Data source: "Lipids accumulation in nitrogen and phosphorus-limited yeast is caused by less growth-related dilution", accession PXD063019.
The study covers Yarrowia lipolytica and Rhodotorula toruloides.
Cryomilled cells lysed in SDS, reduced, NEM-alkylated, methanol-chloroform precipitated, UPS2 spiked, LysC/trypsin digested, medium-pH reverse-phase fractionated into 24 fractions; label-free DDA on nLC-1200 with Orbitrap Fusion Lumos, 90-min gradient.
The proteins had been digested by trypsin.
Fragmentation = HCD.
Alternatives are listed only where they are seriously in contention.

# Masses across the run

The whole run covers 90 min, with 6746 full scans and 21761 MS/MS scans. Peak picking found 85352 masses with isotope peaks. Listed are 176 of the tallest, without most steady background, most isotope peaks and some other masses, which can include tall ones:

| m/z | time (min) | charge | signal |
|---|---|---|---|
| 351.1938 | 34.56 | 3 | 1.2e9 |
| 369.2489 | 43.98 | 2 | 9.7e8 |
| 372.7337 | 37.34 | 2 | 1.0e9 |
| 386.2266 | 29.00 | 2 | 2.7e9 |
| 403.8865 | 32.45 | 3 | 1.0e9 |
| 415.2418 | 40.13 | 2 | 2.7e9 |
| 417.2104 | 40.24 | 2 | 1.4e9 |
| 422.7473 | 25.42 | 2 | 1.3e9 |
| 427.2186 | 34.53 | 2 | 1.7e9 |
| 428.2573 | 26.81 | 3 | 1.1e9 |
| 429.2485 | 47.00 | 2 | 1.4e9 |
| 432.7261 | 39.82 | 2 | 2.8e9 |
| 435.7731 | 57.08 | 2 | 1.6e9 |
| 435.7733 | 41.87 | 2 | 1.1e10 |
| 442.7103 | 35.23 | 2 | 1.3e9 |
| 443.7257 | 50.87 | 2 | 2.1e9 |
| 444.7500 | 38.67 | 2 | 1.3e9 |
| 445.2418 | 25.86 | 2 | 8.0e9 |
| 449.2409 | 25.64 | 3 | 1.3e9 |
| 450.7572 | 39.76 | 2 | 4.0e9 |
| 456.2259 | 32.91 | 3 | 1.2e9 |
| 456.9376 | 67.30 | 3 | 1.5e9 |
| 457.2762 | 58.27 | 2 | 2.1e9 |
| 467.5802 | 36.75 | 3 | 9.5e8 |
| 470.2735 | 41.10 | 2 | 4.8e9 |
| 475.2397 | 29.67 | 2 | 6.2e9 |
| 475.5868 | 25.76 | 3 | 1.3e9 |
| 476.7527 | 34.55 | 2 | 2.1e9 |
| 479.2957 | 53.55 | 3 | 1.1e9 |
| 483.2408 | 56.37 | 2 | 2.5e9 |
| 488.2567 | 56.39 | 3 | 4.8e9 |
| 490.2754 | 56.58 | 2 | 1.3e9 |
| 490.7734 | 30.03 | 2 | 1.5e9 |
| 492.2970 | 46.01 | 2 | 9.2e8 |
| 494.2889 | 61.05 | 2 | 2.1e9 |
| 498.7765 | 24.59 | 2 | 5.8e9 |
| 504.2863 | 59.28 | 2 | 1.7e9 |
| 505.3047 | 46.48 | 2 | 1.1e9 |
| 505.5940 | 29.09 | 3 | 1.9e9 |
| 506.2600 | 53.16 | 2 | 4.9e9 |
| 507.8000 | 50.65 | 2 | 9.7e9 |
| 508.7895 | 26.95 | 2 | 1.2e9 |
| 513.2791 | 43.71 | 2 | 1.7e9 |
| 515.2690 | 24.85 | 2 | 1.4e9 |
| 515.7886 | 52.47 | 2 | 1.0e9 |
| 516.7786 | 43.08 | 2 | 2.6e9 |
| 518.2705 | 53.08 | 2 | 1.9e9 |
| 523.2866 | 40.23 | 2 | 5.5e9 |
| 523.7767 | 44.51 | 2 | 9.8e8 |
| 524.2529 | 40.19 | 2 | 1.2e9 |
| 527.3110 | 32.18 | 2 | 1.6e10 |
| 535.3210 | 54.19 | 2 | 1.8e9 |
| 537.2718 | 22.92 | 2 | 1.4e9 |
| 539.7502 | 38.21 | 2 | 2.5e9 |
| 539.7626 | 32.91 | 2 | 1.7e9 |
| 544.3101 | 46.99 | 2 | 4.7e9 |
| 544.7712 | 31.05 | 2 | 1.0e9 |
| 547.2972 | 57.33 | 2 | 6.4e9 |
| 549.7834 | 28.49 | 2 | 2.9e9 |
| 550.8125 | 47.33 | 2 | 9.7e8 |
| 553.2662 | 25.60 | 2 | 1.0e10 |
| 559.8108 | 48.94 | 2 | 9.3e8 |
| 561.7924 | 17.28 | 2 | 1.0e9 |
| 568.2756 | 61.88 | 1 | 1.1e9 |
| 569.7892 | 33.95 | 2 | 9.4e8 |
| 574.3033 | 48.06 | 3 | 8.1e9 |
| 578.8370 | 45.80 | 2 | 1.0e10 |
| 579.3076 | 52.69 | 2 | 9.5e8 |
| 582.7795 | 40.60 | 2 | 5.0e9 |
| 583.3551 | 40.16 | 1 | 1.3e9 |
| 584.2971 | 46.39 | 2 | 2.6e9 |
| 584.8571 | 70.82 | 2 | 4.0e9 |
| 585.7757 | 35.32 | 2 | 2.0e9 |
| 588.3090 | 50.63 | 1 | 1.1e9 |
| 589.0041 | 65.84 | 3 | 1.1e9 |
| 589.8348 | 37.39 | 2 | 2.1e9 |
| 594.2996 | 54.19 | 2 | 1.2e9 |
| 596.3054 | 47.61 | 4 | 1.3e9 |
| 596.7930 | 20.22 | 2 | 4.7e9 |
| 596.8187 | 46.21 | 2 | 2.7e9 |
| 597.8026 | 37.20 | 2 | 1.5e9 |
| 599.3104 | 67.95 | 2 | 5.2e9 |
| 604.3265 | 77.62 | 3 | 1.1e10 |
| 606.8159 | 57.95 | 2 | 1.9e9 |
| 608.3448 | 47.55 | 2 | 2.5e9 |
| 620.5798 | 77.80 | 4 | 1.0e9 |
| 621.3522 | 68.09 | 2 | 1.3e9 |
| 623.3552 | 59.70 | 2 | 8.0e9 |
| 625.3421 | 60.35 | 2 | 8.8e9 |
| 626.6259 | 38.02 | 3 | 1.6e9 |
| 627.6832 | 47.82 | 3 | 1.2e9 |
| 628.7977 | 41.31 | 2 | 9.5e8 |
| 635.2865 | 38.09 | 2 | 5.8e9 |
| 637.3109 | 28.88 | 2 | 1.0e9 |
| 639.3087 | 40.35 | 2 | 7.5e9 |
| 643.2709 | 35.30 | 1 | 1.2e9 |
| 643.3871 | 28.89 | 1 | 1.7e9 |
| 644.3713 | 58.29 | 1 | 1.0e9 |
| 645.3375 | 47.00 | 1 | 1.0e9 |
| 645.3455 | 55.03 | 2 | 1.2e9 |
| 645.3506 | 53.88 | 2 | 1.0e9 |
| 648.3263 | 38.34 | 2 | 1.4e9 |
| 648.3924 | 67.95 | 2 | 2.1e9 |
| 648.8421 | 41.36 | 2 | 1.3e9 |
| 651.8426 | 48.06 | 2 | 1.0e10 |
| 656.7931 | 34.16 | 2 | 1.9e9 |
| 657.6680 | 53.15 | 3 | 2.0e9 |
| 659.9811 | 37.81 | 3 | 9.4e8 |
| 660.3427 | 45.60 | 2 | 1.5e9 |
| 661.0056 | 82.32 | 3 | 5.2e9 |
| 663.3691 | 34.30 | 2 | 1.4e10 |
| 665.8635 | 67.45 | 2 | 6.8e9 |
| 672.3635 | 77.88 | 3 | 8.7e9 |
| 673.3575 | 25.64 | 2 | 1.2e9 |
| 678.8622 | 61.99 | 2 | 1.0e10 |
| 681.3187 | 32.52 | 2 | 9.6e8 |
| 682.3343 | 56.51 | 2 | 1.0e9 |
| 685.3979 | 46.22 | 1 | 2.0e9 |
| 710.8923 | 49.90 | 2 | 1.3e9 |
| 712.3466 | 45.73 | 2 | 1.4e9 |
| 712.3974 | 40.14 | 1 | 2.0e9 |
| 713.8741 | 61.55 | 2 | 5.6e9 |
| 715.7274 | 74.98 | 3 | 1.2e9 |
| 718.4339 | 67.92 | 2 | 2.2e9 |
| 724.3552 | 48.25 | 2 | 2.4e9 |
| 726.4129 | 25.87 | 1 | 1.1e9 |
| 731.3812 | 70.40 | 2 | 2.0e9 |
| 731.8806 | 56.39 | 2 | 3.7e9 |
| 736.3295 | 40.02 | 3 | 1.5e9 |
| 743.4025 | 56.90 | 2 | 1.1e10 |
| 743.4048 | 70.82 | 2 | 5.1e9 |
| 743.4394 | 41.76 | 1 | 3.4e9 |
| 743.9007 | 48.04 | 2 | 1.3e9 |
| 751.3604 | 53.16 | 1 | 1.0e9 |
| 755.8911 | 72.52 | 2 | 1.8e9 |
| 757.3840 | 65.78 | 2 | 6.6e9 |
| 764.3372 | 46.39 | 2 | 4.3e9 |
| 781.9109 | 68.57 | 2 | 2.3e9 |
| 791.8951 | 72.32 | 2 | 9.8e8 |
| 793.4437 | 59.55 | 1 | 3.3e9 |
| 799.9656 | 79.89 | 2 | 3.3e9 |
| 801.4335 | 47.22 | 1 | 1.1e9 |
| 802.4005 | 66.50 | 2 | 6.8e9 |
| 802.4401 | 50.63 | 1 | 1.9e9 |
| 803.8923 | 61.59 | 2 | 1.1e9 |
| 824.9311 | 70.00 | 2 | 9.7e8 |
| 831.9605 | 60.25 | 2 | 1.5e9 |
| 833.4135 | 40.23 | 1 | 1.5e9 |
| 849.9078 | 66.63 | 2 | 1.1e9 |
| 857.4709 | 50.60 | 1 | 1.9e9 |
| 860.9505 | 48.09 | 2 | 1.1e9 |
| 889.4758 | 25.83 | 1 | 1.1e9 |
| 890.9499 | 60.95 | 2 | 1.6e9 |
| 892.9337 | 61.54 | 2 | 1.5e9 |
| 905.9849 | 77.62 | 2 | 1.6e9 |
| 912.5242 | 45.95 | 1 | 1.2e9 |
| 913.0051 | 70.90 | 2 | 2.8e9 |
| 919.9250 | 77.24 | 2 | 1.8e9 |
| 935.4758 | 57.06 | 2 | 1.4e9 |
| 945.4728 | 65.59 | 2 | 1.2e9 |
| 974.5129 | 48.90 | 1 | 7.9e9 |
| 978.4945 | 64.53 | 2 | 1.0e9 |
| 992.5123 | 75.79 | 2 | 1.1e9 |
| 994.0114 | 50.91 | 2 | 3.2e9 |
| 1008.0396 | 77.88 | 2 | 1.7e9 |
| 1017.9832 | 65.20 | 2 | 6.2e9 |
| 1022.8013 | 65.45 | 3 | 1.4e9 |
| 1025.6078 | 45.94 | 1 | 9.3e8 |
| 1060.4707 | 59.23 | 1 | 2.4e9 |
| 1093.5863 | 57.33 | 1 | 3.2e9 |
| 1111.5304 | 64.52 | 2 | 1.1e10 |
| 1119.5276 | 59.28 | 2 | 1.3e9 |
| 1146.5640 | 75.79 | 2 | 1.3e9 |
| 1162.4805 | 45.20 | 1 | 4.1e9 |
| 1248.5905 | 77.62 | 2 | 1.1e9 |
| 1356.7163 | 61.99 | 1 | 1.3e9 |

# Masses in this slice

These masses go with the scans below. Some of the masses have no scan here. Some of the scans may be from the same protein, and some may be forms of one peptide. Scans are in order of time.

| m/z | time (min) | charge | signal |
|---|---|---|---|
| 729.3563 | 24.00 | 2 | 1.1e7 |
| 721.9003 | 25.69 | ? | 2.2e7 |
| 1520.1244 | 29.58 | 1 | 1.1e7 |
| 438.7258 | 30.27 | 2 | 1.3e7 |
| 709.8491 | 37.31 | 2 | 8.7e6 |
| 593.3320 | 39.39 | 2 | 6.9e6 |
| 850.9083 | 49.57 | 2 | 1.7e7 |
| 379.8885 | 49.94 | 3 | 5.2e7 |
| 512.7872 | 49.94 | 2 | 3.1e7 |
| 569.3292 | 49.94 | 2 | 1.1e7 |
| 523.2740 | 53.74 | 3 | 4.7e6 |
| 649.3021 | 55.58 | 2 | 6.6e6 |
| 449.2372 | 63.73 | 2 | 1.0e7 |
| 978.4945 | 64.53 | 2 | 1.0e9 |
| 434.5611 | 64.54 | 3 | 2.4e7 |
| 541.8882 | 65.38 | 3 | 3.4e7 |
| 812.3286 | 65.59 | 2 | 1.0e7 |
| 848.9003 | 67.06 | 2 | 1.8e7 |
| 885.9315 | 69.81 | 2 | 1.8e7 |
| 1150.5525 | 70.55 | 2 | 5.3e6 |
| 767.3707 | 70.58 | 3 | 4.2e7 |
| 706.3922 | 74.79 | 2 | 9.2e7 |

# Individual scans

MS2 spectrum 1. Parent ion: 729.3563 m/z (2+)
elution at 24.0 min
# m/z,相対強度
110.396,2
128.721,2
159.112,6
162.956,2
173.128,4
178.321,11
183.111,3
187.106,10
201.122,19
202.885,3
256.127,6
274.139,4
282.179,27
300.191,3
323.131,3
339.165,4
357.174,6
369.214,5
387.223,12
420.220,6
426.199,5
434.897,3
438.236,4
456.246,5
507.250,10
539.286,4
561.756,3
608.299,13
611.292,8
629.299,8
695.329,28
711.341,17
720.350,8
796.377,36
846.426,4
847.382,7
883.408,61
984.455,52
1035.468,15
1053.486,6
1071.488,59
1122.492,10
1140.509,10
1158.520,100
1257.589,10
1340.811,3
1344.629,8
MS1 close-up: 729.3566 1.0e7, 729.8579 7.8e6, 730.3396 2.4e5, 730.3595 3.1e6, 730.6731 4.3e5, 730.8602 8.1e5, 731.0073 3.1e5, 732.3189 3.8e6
Assigned peaks: y4 (420.220), y5 +S (507.250), y6 +T (608.299), y7 +S (695.329), y8 +T (796.377), y9 +S (883.408), y10 +T (984.455), y11 +S (1071.488), y12 +S (1158.520), y13 +V (1257.589), y13++ (629.299), y14 +S (1344.629), b2 +LS (201.122), b3 +V (300.191), b4 +S (387.223), y7-H2O++ (339.165), y11-H2O (1053.486), y12-H2O (1140.509), b2-H2O (183.111), b3-H2O (282.179), b4-H2O (369.214), b5-H2O (456.246), a2 (173.128), parent-H2O++ (720.350), SV-CO internal (159.112), SV internal (187.106), SVS-H2O internal (256.127), SVS internal (274.139)
Rank 1: LSVSSTSTSTSGTSR - 99%

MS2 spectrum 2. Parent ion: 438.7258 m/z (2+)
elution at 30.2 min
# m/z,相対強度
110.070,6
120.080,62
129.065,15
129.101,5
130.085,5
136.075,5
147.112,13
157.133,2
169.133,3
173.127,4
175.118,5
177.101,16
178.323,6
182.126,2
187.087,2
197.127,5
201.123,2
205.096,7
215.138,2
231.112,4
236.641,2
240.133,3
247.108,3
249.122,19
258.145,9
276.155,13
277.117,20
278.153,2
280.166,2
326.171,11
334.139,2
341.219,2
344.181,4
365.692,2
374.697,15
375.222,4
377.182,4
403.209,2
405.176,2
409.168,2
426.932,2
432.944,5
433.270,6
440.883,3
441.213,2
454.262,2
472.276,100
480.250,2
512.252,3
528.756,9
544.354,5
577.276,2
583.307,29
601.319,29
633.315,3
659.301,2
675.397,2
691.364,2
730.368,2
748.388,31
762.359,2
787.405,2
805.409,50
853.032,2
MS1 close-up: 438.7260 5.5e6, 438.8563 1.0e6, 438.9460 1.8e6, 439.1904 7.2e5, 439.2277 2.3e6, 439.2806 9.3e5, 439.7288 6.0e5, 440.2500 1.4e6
Assigned peaks: y1 +K (147.112), y2 +E (276.155), y3 +V (375.222), y4 +P (472.276), y4++ (236.641), y5 +E (601.319), y6 +F (748.388), y6++ (374.697), y7 +G (805.409), y7++ (403.209), b2 +AG (129.065), b4 +FE (405.176), y1-H2O (129.101), y1-NH3 (130.085), y2-H2O (258.145), y4-H2O (454.262), y5-H2O (583.307), y6-H2O++ (365.692), y7-H2O (787.405), a4 (377.182), PV-CO internal (169.133), GF-CO internal (177.101), PV internal (197.127), GF internal (205.096), FE-CO internal (249.122), FE internal (277.117), EPV internal (326.171), GFE internal (334.139), immonium F (120.080)
Rank 1: AGFEPVEK - 99%

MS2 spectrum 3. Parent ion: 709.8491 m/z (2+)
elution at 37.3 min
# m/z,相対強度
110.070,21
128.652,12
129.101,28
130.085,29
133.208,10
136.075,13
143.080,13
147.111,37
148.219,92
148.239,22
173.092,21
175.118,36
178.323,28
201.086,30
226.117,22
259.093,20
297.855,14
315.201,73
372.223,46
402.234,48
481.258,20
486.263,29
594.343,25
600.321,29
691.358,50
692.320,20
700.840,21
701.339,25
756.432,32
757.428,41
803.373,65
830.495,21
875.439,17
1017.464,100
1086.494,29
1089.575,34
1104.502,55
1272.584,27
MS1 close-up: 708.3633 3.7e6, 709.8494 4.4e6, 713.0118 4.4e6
Assigned peaks: y1 +K (147.111), y3 +PA (315.201), y4 +S (402.234), b4 (486.263), b7 +AMD (803.373), b9 +VD (1017.464), b10 +S (1104.502), b12 +PA (1272.584), y1-H2O (129.101), y1-NH3 (130.085), b10-H2O (1086.494), parent-H2O++ (700.840), parent-NH3++ (701.339)
Rank 1: RLTDAMDVDSPAK - 90%

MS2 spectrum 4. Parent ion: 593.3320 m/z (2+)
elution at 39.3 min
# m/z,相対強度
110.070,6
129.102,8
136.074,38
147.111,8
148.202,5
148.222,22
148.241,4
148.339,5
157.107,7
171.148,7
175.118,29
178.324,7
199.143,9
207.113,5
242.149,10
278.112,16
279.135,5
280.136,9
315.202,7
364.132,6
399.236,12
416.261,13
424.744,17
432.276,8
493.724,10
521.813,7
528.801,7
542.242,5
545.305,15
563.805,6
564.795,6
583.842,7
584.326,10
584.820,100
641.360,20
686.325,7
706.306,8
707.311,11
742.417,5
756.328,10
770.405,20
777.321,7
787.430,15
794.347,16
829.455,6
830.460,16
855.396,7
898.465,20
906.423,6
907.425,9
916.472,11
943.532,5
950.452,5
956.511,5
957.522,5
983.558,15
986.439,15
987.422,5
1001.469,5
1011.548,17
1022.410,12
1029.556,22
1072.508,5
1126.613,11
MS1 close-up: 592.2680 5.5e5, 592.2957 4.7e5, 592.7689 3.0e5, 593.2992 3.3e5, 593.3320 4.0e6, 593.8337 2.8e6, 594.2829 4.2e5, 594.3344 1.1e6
Assigned peaks: y1 +R (175.118), y3 +QL (416.261), y4 +E (545.305), y6 +LE (787.430), y7 +E (916.472), y8 +I (1029.556), b3 +RIE (399.236), b5 +LE (641.360), b6 +E (770.405), b7 +Q (898.465), b8 +L (1011.548), y1-H2O (157.107), a8 (983.558), parent-H2O++ (584.326), parent-NH3++ (584.820), QL internal (242.149)
Rank 1: RIELEEQLR - 99%

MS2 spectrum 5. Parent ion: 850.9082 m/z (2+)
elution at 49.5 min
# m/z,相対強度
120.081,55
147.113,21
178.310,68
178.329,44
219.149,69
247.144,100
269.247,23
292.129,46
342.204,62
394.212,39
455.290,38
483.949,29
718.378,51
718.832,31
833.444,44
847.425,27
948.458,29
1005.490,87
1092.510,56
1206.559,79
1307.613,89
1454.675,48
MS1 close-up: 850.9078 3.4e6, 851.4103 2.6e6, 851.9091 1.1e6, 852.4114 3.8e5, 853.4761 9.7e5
Assigned peaks: y1 +K (147.113), y7 (718.378), y8 +E (847.425), y9 +T (948.458), y10 +G (1005.490), y11 +S (1092.510), y12 +N (1206.559), y13 +T (1307.613), y14 +F (1454.675), b2 +VF (247.144), b3 +F (394.212), y14-H2O++ (718.832), a2 (219.149), immonium F (120.081)
Rank 1: VFFTNSGTESNEGALK - 99%

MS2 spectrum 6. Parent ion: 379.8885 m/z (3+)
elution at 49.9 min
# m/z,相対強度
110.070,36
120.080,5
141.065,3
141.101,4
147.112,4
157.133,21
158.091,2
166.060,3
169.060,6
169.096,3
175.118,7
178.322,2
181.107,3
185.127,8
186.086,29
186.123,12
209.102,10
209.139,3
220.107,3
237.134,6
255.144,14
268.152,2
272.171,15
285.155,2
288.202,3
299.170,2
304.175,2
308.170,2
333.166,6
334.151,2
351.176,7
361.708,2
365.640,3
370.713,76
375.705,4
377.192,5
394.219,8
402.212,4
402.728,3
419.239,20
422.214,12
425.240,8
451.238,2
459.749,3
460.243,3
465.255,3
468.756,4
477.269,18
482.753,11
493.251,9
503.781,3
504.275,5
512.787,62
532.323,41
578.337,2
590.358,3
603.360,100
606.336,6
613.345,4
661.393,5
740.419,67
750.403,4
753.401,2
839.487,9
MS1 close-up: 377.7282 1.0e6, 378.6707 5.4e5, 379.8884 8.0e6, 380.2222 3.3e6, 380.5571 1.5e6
Assigned peaks: y1 +R (175.118), y2 +P (272.171), y3 +F (419.239), y4 +L (532.323), y5 +A (603.360), y6 +H (740.419), y6++ (370.713), y7 +V (839.487), y8++ +N (477.269), y9++ +A (512.787), b2 +LA (185.127), b3 +N (299.170), b5++ +VH (268.152), b6 +A (606.336), y1-NH3 (158.091), y2-NH3 (255.144), y3-NH3 (402.212), y8-NH3++ (468.756), y9-NH3++ (504.275), a2 (157.133), a6 (578.337), HA-CO internal (181.107), AN internal (186.086), HA internal (209.102), VH-CO internal (209.139), VH internal (237.134), ANV internal (285.155), VHA internal (308.170), NVH internal (351.176), ANVH internal (422.214), immonium H (110.070), immonium F (120.080)
Rank 1: LANVHALFPR - 99%

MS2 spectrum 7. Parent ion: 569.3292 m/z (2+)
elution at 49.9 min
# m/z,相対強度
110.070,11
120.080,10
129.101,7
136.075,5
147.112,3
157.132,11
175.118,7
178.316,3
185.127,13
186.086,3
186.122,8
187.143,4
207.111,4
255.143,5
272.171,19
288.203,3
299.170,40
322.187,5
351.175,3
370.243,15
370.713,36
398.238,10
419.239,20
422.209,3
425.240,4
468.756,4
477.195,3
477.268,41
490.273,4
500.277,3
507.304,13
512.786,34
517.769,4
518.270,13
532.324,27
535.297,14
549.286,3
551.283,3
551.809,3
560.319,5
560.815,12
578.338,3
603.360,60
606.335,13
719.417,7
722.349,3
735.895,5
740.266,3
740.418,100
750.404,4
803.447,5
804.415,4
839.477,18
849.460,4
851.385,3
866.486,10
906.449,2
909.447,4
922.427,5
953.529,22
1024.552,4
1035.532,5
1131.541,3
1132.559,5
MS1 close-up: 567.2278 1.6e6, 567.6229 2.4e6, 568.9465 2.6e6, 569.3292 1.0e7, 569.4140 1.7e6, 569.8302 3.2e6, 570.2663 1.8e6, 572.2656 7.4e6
The same neutral mass as scan 6, at another charge and at about the same time. Recurring here: scan 6's y2, y3, y4, y5, y6, y6++, y8++ and y9++.
Assigned peaks: y1 +R (175.118), y2 +P (272.171), y3 +F (419.239), y4 +L (532.324), y5 +A (603.360), y6 +H (740.418), y6++ (370.713), y8 +NV (953.529), y8++ (477.268), y9++ +A (512.786), b2 +LA (185.127), b3 +N (299.170), b4 +V (398.238), b5 +H (535.297), b6 +A (606.335), b7 +L (719.417), b8 +F (866.486), y2-NH3 (255.143), y8-NH3++ (468.756), b5-NH3 (518.270), b8-NH3 (849.460), a2 (157.132), a4 (370.243), a5 (507.304), a6 (578.338), parent-H2O++ (560.319), parent-NH3++ (560.815), AN internal (186.086), HAL internal (322.187), NVH internal (351.175), immonium H (110.070), immonium F (120.080)
Rank 1: LANVHALFPR - 99%

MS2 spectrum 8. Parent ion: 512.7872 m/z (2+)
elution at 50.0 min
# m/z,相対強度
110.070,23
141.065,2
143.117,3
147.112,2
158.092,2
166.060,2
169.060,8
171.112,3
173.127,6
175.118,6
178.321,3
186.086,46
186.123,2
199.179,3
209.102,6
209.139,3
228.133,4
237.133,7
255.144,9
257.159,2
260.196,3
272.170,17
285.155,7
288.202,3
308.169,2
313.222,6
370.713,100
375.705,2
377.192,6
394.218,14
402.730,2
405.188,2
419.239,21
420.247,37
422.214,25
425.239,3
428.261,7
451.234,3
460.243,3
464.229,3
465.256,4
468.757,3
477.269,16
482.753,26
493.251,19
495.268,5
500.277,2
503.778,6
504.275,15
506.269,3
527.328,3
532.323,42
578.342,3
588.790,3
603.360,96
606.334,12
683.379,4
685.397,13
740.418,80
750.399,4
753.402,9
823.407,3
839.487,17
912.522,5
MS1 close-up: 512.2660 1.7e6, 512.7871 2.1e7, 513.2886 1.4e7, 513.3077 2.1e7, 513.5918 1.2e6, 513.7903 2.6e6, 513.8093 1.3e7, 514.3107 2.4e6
Against scan 6, this peptide measures about 113.08 Da lighter. The two peak together, so the shorter may have broken off the longer in the ion source. The peaks in common include that scan's y2, y3, y4, y5, y6, y6++, y7 and y8++. Moved by the same mass: that scan's b3 to 186.086 (b2 here), b6 to 493.251 (b5 here).
Assigned peaks: y1 +R (175.118), y2 +P (272.170), y3 +F (419.239), y4 +L (532.323), y5 +A (603.360), y6 +H (740.418), y6++ (370.713), y7 +V (839.487), y7++ (420.247), y8++ +N (477.269), b2 +AN (186.086), b3 +V (285.155), b4 +H (422.214), b5 +A (493.251), b6 +L (606.334), b7 +F (753.402), y2-NH3 (255.144), y8-NH3++ (468.757), b2-NH3 (169.060), b4-NH3 (405.188), a2 (158.092), a3 (257.159), a4 (394.218), a5 (465.256), a6 (578.342), parent-H2O++ (503.778), parent-NH3++ (504.275), HA internal (209.102), VH-CO internal (209.139), VH internal (237.133), VHA internal (308.169), immonium H (110.070)
Rank 1: ANVHALFPR - 99%

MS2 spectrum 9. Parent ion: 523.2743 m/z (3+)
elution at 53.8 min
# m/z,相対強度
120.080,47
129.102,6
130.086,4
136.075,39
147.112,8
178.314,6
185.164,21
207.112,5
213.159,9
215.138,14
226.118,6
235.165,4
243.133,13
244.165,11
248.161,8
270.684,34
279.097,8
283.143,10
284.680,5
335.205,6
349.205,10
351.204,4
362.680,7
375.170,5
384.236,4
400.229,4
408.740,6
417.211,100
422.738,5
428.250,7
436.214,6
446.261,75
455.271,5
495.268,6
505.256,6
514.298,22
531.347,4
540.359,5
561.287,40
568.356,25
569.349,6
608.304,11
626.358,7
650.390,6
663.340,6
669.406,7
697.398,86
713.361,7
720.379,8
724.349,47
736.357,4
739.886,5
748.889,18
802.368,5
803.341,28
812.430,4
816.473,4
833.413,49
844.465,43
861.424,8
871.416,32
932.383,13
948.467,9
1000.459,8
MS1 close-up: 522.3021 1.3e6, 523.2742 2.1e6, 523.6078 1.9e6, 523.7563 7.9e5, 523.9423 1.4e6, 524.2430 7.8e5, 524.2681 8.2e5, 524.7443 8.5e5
Assigned peaks: y1 +K (147.112), y2 +T (248.161), y3 +T (349.205), y4 +P (446.261), y5 +D (561.287), y6 +Y (724.349), y6++ (362.680), y7 +F (871.416), y7++ (436.214), y8 +E (1000.459), y12++ (720.379), y13++ +G (748.889), b4 (384.236), b5 +A (455.271), b6 +L (568.356), b6++ (284.680), b7 +E (697.398), b8 +F (844.465), b8++ (422.738), y1-H2O (129.102), y1-NH3 (130.086), y4-H2O (428.250), y13-H2O++ (739.886), b9-H2O++ (495.268), a6 (540.359), a7 (669.406), a8 (816.473), LE-CO internal (215.138), LE internal (243.133), YD internal (279.097), immonium F (120.080), immonium Y (136.075)
Rank 1: AGVRALEFYDPTTK - 99%

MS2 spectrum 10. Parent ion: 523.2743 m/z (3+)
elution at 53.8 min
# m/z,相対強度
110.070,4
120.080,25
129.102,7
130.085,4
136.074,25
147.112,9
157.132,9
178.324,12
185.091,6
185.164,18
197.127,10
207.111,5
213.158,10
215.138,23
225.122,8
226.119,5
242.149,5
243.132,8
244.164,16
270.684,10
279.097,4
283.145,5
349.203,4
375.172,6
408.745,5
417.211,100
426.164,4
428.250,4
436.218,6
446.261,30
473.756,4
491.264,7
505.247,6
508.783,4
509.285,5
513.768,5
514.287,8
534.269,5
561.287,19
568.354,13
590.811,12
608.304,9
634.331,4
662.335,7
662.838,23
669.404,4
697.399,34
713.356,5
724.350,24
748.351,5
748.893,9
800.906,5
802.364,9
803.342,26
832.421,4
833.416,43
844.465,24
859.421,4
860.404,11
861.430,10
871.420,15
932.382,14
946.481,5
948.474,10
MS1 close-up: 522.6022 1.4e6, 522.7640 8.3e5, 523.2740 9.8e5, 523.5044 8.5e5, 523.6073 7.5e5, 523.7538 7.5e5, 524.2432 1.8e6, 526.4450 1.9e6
The same precursor as scan 9 and at about the same time. The peaks in common include scan 9's y1, y3, y4, y5, y6, y7, y7++ and y13++.
Assigned peaks: y1 +K (147.112), y3 +TT (349.203), y4 +P (446.261), y5 +D (561.287), y6 +Y (724.350), y7 +F (871.420), y7++ (436.218), y13++ (748.893), b6 (568.354), b7 +E (697.399), b8 +F (844.465), y1-H2O (129.102), y1-NH3 (130.085), y4-H2O (428.250), y11-NH3++ (662.335), a7 (669.404), FYD internal (426.164), immonium F (120.080), immonium Y (136.074)
Rank 1: AGVRALEFYDPTTK - 99%

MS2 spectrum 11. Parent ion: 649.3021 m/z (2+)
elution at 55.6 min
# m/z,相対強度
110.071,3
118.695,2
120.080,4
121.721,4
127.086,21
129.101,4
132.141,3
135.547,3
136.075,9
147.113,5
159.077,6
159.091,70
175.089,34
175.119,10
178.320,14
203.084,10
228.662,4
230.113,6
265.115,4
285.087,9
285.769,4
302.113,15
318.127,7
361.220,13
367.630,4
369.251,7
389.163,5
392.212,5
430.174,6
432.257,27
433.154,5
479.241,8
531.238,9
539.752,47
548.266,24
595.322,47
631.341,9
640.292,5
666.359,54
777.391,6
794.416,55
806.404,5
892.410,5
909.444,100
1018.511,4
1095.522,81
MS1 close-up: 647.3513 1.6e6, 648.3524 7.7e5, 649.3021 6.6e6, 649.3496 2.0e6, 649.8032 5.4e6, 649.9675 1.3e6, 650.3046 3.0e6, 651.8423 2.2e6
Assigned peaks: y1 +R (175.119), y3 +SV (361.220), y4 +A (432.257), y5 +Y (595.322), y6 +A (666.359), y7 +Q (794.416), y8 +D (909.444), y9 +W (1095.522), y9++ (548.266), b2 +AM (203.084), b3 +W (389.163), y7-NH3 (777.391), y8-NH3 (892.410), y9-NH3++ (539.752), a2 (175.089), parent-H2O++ (640.292), AS internal (159.077), WD internal (302.113), MW internal (318.127), WDQ internal (430.174), MWD internal (433.154), immonium Y (136.075), immonium W (159.091)
Rank 1: AMWDQAYASVR - 99%

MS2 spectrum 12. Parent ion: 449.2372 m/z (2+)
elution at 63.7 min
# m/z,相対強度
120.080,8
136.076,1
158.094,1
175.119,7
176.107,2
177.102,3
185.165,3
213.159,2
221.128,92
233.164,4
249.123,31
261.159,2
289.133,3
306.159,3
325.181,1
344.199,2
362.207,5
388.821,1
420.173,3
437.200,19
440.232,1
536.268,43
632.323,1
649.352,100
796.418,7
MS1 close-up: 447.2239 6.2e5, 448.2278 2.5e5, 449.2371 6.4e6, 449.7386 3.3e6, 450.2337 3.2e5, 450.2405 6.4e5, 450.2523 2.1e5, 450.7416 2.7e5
Assigned peaks: y1 +R (175.119), y2 +M (306.159), y3 +M (437.200), y4 +V (536.268), y5 +L (649.352), y5++ (325.181), y6 +F (796.418), b2 +TF (249.123), b3 +L (362.207), y1-NH3 (158.094), y2-NH3 (289.133), y3-NH3 (420.173), y5-NH3 (632.323), b3-H2O (344.199), a2 (221.128), parent-H2O++ (440.232), LV-CO internal (185.165), LV internal (213.159), FL-CO internal (233.164), FL internal (261.159), immonium F (120.080)
Rank 1: TFLVMMR - 99%

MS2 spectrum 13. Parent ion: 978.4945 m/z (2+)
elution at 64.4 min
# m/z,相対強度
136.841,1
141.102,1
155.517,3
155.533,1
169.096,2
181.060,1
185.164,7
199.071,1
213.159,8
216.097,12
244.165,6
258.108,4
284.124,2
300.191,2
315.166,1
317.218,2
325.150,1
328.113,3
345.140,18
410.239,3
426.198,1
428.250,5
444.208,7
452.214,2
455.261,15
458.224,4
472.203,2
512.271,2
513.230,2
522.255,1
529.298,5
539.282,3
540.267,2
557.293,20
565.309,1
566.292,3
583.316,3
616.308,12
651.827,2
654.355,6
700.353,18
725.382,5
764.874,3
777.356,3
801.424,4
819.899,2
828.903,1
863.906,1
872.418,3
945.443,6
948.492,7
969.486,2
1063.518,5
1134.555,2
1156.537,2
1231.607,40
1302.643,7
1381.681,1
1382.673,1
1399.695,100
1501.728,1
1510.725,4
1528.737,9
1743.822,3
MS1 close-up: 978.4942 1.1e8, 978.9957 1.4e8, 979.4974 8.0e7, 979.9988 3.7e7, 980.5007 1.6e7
Assigned peaks: y2 +PK (244.165), y4 +PN (455.261), y5 +Q (583.316), y7 +FA (801.424), y8 +F (948.492), y9 +D (1063.518), y10 +A (1134.555), y11 +P (1231.607), y11++ (616.308), y12++ +A (651.827), y13 +P (1399.695), y13++ (700.353), y14 +E (1528.737), y14++ (764.874), y15++ +Q (828.903), y16 +S (1743.822), y16++ (872.418), b2 +IV (213.159), b3 +S (300.191), b4 +Q (428.250), b5 +E (557.293), b7 +PA (725.382), b12 (1302.643), b14 +AQ (1501.728), y5-NH3 (566.292), y13-H2O (1381.681), y13-NH3 (1382.673), y14-H2O (1510.725), y15-H2O++ (819.899), y16-NH3++ (863.906), b4-H2O (410.239), b5-H2O (539.282), b5-NH3 (540.267), a2 (185.164), a5 (529.298), parent-H2O++ (969.486), PA-CO internal (141.102), PA internal (169.096), SQ internal (216.097), QE internal (258.108), PAD internal (284.124), VSQ internal (315.166), SQE internal (345.140), QEPA internal (426.198), VSQE internal (444.208), PAPAD internal (452.214)
Rank 1: IVSQEPAPADFFAQPNPK - 99%

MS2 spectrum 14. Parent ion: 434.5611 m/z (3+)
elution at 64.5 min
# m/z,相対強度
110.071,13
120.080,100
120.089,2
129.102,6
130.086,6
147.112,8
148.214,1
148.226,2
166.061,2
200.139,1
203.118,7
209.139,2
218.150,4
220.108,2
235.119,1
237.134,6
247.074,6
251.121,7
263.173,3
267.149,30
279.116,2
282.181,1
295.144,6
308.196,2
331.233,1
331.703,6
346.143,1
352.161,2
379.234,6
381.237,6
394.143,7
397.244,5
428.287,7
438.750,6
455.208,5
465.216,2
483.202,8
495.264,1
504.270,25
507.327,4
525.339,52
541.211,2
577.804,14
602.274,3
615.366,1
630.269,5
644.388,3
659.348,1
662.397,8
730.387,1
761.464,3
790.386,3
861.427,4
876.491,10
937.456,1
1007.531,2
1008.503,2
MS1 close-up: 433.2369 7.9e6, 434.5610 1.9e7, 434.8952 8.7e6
Assigned peaks: y1 +K (147.112), y2 +A (218.150), y3 +L (331.233), y4 +P (428.287), y5 +P (525.339), y5++ (263.173), y6 +H (662.397), y6++ (331.703), y7 +V (761.464), y7++ (381.237), y8 +D (876.491), y8++ (438.750), y9 +M (1007.531), y9++ (504.270), y10++ +F (577.804), b2 +FF (295.144), b4 +MD (541.211), y1-H2O (129.102), y1-NH3 (130.086), y2-H2O (200.139), y9-H2O++ (495.264), a2 (267.149), VH-CO internal (209.139), HP internal (235.119), VH internal (237.134), MD internal (247.074), FM-CO internal (251.121), FM internal (279.116), PLA internal (282.181), PPL internal (308.196), MDV internal (346.143), DVH internal (352.161), PPLA internal (379.234), FMD internal (394.143), MDVH internal (483.202), immonium H (110.071), immonium F (120.080)
Rank 1: FFMDVHPPLAK - 99%

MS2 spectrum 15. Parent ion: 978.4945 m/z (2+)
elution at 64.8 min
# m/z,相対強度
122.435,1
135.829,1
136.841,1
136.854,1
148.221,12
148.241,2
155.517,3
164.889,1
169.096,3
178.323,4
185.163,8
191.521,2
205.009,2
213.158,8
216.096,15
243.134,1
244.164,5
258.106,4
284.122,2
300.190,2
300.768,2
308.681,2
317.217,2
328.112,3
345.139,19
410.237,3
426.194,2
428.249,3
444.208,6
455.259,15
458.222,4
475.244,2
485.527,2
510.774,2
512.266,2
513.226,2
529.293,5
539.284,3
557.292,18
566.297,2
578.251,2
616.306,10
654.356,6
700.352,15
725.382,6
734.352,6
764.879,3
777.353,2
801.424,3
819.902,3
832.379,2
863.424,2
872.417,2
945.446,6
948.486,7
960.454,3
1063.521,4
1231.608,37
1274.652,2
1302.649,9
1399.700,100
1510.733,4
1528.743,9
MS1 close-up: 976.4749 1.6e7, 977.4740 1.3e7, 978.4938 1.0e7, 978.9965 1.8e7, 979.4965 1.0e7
Same precursor as scan 13 and at about the same time. Shared peaks include scan 13's y9, y11, y11++, y13, y13++, y14, y14++ and y16++.
Assigned peaks: y2 +PK (244.164), y4 +PN (455.259), y7 +FAQ (801.424), y8 +F (948.486), y9 +D (1063.521), y11 +PA (1231.608), y11++ (616.306), y13 +PA (1399.700), y13++ (700.352), y14 +E (1528.743), y14++ (764.879), y16++ +SQ (872.417), b2 +IV (213.158), b3 +S (300.190), b4 +Q (428.249), b5 +E (557.292), b7 +PA (725.382), b12 (1302.649), y5-NH3 (566.297), y14-H2O (1510.733), y15-H2O++ (819.902), y16-H2O++ (863.424), b4-H2O (410.237), b5-H2O (539.284), a2 (185.163), a5 (529.293), PA internal (169.096), SQ internal (216.096), QE internal (258.106), PAD internal (284.122), SQE internal (345.139), VSQE internal (444.208)
Rank 1: IVSQEPAPADFFAQPNPK - 99%

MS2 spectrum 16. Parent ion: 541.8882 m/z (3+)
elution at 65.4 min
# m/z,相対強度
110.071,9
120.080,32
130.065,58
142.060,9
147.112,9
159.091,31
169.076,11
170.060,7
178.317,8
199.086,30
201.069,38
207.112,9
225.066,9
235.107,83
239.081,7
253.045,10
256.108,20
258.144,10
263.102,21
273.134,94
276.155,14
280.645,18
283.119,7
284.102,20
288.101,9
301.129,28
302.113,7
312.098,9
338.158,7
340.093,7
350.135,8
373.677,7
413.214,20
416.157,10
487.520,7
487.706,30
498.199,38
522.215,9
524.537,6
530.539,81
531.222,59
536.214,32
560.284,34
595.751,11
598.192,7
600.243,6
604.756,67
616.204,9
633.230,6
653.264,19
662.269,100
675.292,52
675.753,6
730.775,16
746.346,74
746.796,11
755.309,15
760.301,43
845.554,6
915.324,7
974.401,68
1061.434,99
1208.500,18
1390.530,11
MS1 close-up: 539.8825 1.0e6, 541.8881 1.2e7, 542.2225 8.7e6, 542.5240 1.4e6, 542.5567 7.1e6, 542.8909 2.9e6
Assigned peaks: y1 +K (147.112), y2 +E (276.155), y3 +H (413.214), y3++ (207.112), y4 +F (560.284), y4++ (280.645), y5++ +D (338.158), y6 +A (746.346), y6++ (373.677), y7 +C[Nethylmaleimide] (974.401), y7++ (487.706), y8 +S (1061.434), y8++ (531.222), y9 +F (1208.500), y9++ (604.756), y10++ +D (662.269), y11++ +W (755.309), b2 +NW (301.129), b3 +D (416.157), y2-H2O (258.144), y8-H2O++ (522.215), y9-H2O++ (595.751), y10-H2O++ (653.264), y11-NH3++ (746.796), b2-H2O (283.119), b2-NH3 (284.102), b5-NH3 (633.230), a2 (273.134), parent-NH3+++ (536.214), FS internal (235.107), DF internal (263.102), WD internal (302.113), DFS internal (350.135), immonium H (110.071), immonium F (120.080), immonium W (159.091)
Rank 1: NWDFSC[Nethylmaleimide]ADFHEK - 99%

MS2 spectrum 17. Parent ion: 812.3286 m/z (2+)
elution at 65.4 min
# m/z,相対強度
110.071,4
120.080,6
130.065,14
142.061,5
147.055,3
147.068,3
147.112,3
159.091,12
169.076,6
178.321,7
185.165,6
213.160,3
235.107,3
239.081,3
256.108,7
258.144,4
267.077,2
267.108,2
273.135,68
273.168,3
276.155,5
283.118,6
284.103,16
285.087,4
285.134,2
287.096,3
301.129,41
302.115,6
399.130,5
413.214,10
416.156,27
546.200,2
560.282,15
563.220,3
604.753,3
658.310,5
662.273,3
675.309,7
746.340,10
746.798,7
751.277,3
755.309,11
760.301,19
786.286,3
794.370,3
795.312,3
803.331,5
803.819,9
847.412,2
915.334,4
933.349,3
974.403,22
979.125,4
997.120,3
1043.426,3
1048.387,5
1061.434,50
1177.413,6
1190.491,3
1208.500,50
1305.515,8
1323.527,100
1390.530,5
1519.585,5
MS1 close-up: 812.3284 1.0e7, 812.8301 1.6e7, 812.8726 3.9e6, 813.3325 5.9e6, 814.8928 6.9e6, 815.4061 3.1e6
Same neutral mass as scan 16, in a different charge state and at about the same time. Recurring here: that scan's y4, y6, y7, y8, y9, y9++, y10++ and y11++.
Assigned peaks: y1 +K (147.112), y2 +E (276.155), y3 +H (413.214), y4 +F (560.282), y5 +D (675.309), y6 +A (746.340), y7 +C[Nethylmaleimide] (974.403), y8 +S (1061.434), y9 +F (1208.500), y9++ (604.753), y10 +D (1323.527), y10++ (662.273), y11++ +W (755.309), b2 +NW (301.129), b3 +D (416.156), b4 +F (563.220), y2-H2O (258.144), y8-H2O (1043.426), y9-H2O (1190.491), y10-H2O (1305.515), y11-NH3++ (746.798), b2-H2O (283.118), b2-NH3 (284.103), b3-NH3 (399.130), b4-NH3 (546.200), a2 (273.135), parent-H2O++ (803.331), parent-NH3++ (803.819), FS internal (235.107), HE internal (267.108), FH internal (285.134), WD internal (302.115), immonium H (110.071), immonium F (120.080), immonium W (159.091)
Rank 1: NWDFSC[Nethylmaleimide]ADFHEK - 99%

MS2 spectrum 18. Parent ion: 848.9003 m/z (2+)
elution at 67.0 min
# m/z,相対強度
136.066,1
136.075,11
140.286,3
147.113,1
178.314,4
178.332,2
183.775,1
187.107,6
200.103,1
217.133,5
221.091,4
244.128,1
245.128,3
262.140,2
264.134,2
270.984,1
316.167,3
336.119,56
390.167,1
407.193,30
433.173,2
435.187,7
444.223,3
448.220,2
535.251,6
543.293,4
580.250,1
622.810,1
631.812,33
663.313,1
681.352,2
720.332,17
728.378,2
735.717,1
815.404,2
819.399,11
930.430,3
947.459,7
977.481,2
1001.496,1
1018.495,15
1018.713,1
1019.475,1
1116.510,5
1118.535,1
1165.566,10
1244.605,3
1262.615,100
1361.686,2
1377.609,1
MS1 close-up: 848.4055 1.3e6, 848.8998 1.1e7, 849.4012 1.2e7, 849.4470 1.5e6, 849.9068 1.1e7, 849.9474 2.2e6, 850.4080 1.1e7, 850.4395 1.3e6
Assigned peaks: y1 +K (147.113), y2 +D (262.140), y3 +W (448.220), y4 +S (535.251), y5 +Q (663.313), y6 +G (720.332), y7 +V (819.399), y8 +Q (947.459), y9 +A (1018.495), y10 +F (1165.566), y11 +P (1262.615), y11++ (631.812), y12 +V (1361.686), y12++ (681.352), b2 +YG (221.091), b3 +D (336.119), b4 +V (435.187), b9 (977.481), y2-H2O (244.128), y8-NH3 (930.430), y11-H2O (1244.605), y11-H2O++ (622.810), a4 (407.193), AQ internal (200.103), PF-CO internal (217.133), PF internal (245.128), PFA internal (316.167), PFAQ internal (444.223), PFAQV internal (543.293), immonium Y (136.075)
Rank 1: YGDVPFAQVGQSWDK - 99%

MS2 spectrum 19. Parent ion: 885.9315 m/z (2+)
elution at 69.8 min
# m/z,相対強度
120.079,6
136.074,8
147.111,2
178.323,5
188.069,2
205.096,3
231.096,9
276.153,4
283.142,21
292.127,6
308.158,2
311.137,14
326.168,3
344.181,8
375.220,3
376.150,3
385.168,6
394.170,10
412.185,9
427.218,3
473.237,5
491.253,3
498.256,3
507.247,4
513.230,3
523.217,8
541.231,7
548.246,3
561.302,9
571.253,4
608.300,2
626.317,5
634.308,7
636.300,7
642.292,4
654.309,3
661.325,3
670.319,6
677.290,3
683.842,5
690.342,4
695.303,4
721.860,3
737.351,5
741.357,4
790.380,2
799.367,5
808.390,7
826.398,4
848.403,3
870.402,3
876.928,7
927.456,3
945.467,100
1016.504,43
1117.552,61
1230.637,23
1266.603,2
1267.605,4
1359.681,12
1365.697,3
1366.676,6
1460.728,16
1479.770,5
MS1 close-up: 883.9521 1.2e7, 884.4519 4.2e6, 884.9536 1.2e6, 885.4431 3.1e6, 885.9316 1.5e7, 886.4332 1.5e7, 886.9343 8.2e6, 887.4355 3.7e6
Assigned peaks: y1 +K (147.111), y2 +E (276.153), y3 +V (375.220), y4 +W (561.302), y5 +E (690.342), y7 +SA (848.403), y8 +P (945.467), y8++ (473.237), y9 +A (1016.504), y10 +T (1117.552), y11 +L (1230.637), y12 +E (1359.681), y13 +T (1460.728), b2 +FY (311.137), b3 +T (412.185), b4 +E (541.231), b5 +L (654.309), b7 +TA (826.398), y8-H2O (927.456), y13-H2O++ (721.860), b3-H2O (394.170), b4-H2O (523.217), b5-H2O (636.300), b6-H2O (737.351), b7-H2O (808.390), a2 (283.142), a4 (513.230), a5 (626.317), parent-H2O++ (876.928), TE internal (231.096), TEL-H2O internal (326.168), TEL internal (344.181), PSAE internal (385.168), YTEL internal (507.247), PSAEW internal (571.253), PSAEWV internal (670.319), immonium F (120.079), immonium Y (136.074)
Rank 1: FYTELTAPSAEWVEK - 99%

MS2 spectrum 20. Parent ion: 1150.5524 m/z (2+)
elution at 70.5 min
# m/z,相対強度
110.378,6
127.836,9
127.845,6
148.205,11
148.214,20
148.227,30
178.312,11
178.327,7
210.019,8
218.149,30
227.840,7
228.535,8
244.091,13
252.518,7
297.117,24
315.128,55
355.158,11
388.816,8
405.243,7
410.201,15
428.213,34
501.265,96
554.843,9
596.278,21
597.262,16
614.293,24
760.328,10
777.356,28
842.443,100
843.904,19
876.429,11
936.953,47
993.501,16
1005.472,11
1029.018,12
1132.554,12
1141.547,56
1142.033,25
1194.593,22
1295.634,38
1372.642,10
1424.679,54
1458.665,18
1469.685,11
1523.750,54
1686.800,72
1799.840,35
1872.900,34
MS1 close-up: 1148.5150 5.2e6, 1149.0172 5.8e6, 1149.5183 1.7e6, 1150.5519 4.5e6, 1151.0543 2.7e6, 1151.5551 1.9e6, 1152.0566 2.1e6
Assigned peaks: y2 +AK (218.149), y5 +PAD (501.265), y8 +PML (842.443), y11 +NTH (1194.593), y12 +T (1295.634), y13 +E (1424.679), y14 +V (1523.750), y15 +Y (1686.800), y15++ (843.904), y16 +W (1872.900), y16++ (936.953), y17++ +L (993.501), y18++ +A (1029.018), b2 +EN (244.091), b3 +A (315.128), b4 +L (428.213), b5 +W (614.293), b6 +Y (777.356), b7 +V (876.429), b8 +E (1005.472), b12 (1458.665), b15 +PML (1799.840), b3-H2O (297.117), b4-H2O (410.201), b5-H2O (596.278), b5-NH3 (597.262), b6-NH3 (760.328), parent-H2O++ (1141.547), parent-NH3++ (1142.033), PADA internal (355.158)
Rank 1: ENALWYVETNTHPMLPADAK - 99%

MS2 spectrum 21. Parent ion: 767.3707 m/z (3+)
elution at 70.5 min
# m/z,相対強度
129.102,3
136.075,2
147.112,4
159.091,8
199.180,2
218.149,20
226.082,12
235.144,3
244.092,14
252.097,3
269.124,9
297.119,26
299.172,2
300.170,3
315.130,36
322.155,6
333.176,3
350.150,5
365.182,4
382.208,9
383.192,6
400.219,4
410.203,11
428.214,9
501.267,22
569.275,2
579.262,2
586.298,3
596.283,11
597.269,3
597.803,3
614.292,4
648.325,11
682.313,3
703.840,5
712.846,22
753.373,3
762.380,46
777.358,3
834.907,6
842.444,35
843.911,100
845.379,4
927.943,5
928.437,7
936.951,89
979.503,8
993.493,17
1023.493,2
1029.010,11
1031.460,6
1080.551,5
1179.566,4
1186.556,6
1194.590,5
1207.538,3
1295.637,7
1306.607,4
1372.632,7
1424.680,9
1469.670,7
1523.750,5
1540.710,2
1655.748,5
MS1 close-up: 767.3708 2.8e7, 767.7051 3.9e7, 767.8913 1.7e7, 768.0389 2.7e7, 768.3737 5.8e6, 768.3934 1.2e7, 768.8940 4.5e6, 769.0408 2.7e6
The same neutral mass as scan 20, in a different charge state and at about the same time. Shared peaks include that scan's y11, y12, y13, y14, y15++, y16++, y17++ and y18++.
Assigned peaks: y1 +K (147.112), y2 +A (218.149), y3 +D (333.176), y5 +PA (501.267), y8 +PML (842.444), y9 +H (979.503), y10 +T (1080.551), y11 +N (1194.590), y11++ (597.803), y12 +T (1295.637), y12++ (648.325), y13 +E (1424.680), y13++ (712.846), y14 +V (1523.750), y14++ (762.380), y15++ +Y (843.911), y16++ +W (936.951), y17++ +L (993.493), y18++ +A (1029.010), b2 +EN (244.092), b3 +A (315.130), b4 +L (428.214), b5 +W (614.292), b6 +Y (777.358), y1-H2O (129.102), y13-H2O++ (703.840), y14-H2O++ (753.373), y15-H2O++ (834.907), y16-H2O++ (927.943), y16-NH3++ (928.437), b2-H2O (226.082), b3-H2O (297.119), b4-H2O (410.203), b5-H2O (596.283), b5-NH3 (597.269), a4 (400.219), a5 (586.298), NAL internal (299.172), LW internal (300.170), WY-CO internal (322.155), WY internal (350.150), immonium Y (136.075), immonium W (159.091)
Rank 1: ENALWYVETNTHPMLPADAK - 99%

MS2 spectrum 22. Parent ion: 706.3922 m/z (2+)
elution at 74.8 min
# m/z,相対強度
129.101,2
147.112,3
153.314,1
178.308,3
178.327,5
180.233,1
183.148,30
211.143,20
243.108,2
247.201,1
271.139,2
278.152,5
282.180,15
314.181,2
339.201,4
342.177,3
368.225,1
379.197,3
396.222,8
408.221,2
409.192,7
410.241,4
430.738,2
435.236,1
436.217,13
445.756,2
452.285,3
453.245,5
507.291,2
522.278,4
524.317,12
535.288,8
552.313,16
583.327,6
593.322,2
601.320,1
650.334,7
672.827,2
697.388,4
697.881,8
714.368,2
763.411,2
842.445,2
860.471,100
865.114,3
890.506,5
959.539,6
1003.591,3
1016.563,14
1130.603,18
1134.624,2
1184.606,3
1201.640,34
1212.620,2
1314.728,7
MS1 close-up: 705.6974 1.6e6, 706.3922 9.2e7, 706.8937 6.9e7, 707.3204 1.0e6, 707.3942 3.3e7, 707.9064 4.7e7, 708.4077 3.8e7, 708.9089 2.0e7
Assigned peaks: y1 +K (147.112), y2 +M (278.152), y3 +M (409.192), y4 +I (522.278), y6 +GA (650.334), y7 +I (763.411), y8 +P (860.471), y8++ (430.738), y9 +V (959.539), y10 +G (1016.563), y11 +N (1130.603), y12 +A (1201.640), y12++ (601.320), y13 +L (1314.728), b2 +PL (211.143), b3 +A (282.180), b4 +N (396.222), b5 +G (453.245), b6 +V (552.313), b10 (890.506), b11 +I (1003.591), b12 +M (1134.624), y1-H2O (129.101), y12-NH3 (1184.606), b4-NH3 (379.197), b5-H2O (435.236), b5-NH3 (436.217), b6-NH3 (535.288), a2 (183.148), a4 (368.225), a6 (524.317), parent-H2O++ (697.388), parent-NH3++ (697.881), ANG internal (243.108), NGV internal (271.139), PIGA internal (339.201), ANGV internal (342.177), PIGAI internal (452.285), PIGAIM internal (583.327)
Rank 1: PLANGVPIGAIMMK - 99%

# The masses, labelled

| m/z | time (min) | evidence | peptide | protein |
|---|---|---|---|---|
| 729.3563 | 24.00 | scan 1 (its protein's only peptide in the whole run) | LSVSSTSTSTSGTSR | RHTO0S08e09054g1_1 (A0A061B3F5) (rests on one peptide) |
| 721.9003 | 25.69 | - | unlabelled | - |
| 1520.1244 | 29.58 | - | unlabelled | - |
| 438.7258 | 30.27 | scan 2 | AGFEPVEK | dolichyl-phosphate-mannose--protein mannosyltransferase (A0A0K3C7N4) |
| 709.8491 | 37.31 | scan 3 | RLTDAMDVDSPAK | BY PROTMAP: gi|472585646|gb|EMS23197.1| tRNA-splicing endonuclease [Rhodosporidium toruloides NP11] gi|647400666|emb|CDR46333.1| RHTO0S12e03224g1_1 [Rhodosporidium toruloides] (A0A0K3CQG7) |
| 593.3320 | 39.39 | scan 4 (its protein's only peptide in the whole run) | RIELEEQLR | Uncharacterized protein (A0A0K3CLJ1) (rests on one peptide) |
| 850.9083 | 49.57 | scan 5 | VFFTNSGTESNEGALK | acetylornithine transaminase (A0A2T0A927) |
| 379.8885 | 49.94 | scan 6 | LANVHALFPR | acetylornithine transaminase (A0A2T0A927) |
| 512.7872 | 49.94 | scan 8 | ANVHALFPR | acetylornithine transaminase (A0A2T0A927) |
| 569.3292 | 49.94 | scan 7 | LANVHALFPR | acetylornithine transaminase (A0A2T0A927) |
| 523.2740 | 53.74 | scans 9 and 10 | AGVRALEFYDPTTK | dipeptidyl-peptidase III (A0A0K3CRE9) |
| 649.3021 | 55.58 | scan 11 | AMWDQAYASVR | BY PROTMAP: gi|472585646|gb|EMS23197.1| tRNA-splicing endonuclease [Rhodosporidium toruloides NP11] gi|647400666|emb|CDR46333.1| RHTO0S12e03224g1_1 [Rhodosporidium toruloides] (A0A0K3CQG7) |
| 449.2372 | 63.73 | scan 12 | TFLVMMR | dipeptidyl-peptidase III (A0A0K3CRE9) |
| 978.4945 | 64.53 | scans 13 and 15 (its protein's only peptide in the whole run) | IVSQEPAPADFFAQPNPK | Gluconate 5-dehydrogenase (A0A511KRS8) (rests on one peptide) |
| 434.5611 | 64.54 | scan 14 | FFMDVHPPLAK | dolichyl-phosphate-mannose--protein mannosyltransferase (A0A0K3C7N4) |
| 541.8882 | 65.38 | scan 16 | NWDFSC[Nethylmaleimide]ADFHEK | dolichyl-phosphate-mannose--protein mannosyltransferase (A0A0K3C7N4) |
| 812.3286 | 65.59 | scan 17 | NWDFSC[Nethylmaleimide]ADFHEK | dolichyl-phosphate-mannose--protein mannosyltransferase (A0A0K3C7N4) |
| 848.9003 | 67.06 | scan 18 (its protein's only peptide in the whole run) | YGDVPFAQVGQSWDK | Alkaline-phosphatase-like, core domain-containing protein (A0A0K3CFL9) (rests on one peptide) |
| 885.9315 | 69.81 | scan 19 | FYTELTAPSAEWVEK | dipeptidyl-peptidase III (A0A0K3CRE9) |
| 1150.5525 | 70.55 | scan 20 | ENALWYVETNTHPMLPADAK | dolichyl-phosphate-mannose--protein mannosyltransferase (A0A0K3C7N4) |
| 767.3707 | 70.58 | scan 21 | ENALWYVETNTHPMLPADAK | dolichyl-phosphate-mannose--protein mannosyltransferase (A0A0K3C7N4) |
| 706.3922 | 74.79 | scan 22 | PLANGVPIGAIMMK | acetylornithine transaminase (A0A2T0A927) |

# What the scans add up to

- Scans 2, 14, 16, 17, 20 and 21: 4 peptides of dolichyl-phosphate-mannose--protein mannosyltransferase (FGENESH: predicted gene_1.351, A0A0K3C7N4). These scans cover residues 160-170, 589-608, 808-819 and 852-859 of its 1012 residues.
- Scans 3 and 11: 2 peptides of BY PROTMAP: gi|472585646|gb|EMS23197.1| tRNA-splicing endonuclease [Rhodosporidium toruloides NP11] gi|647400666|emb|CDR46333.1| RHTO0S12e03224g1_1 [Rhodosporidium toruloides] (FGENESH: predicted gene_14.131, A0A0K3CQG7). These scans cover residues 633-643 and 1980-1992 of its 2046 residues.
- Scans 5, 6, 7, 8 and 22: 4 peptides of acetylornithine transaminase (AAT19DRAFT_14878, A0A2T0A927). These scans cover residues 175-190, 346-359 and 412-421 of its 500 residues.
- Scans 9, 10, 12 and 19: 3 peptides of dipeptidyl-peptidase III (FGENESH: predicted gene_18.100, A0A0K3CRE9). These scans cover residues 629-649 and 726-740 of its 790 residues.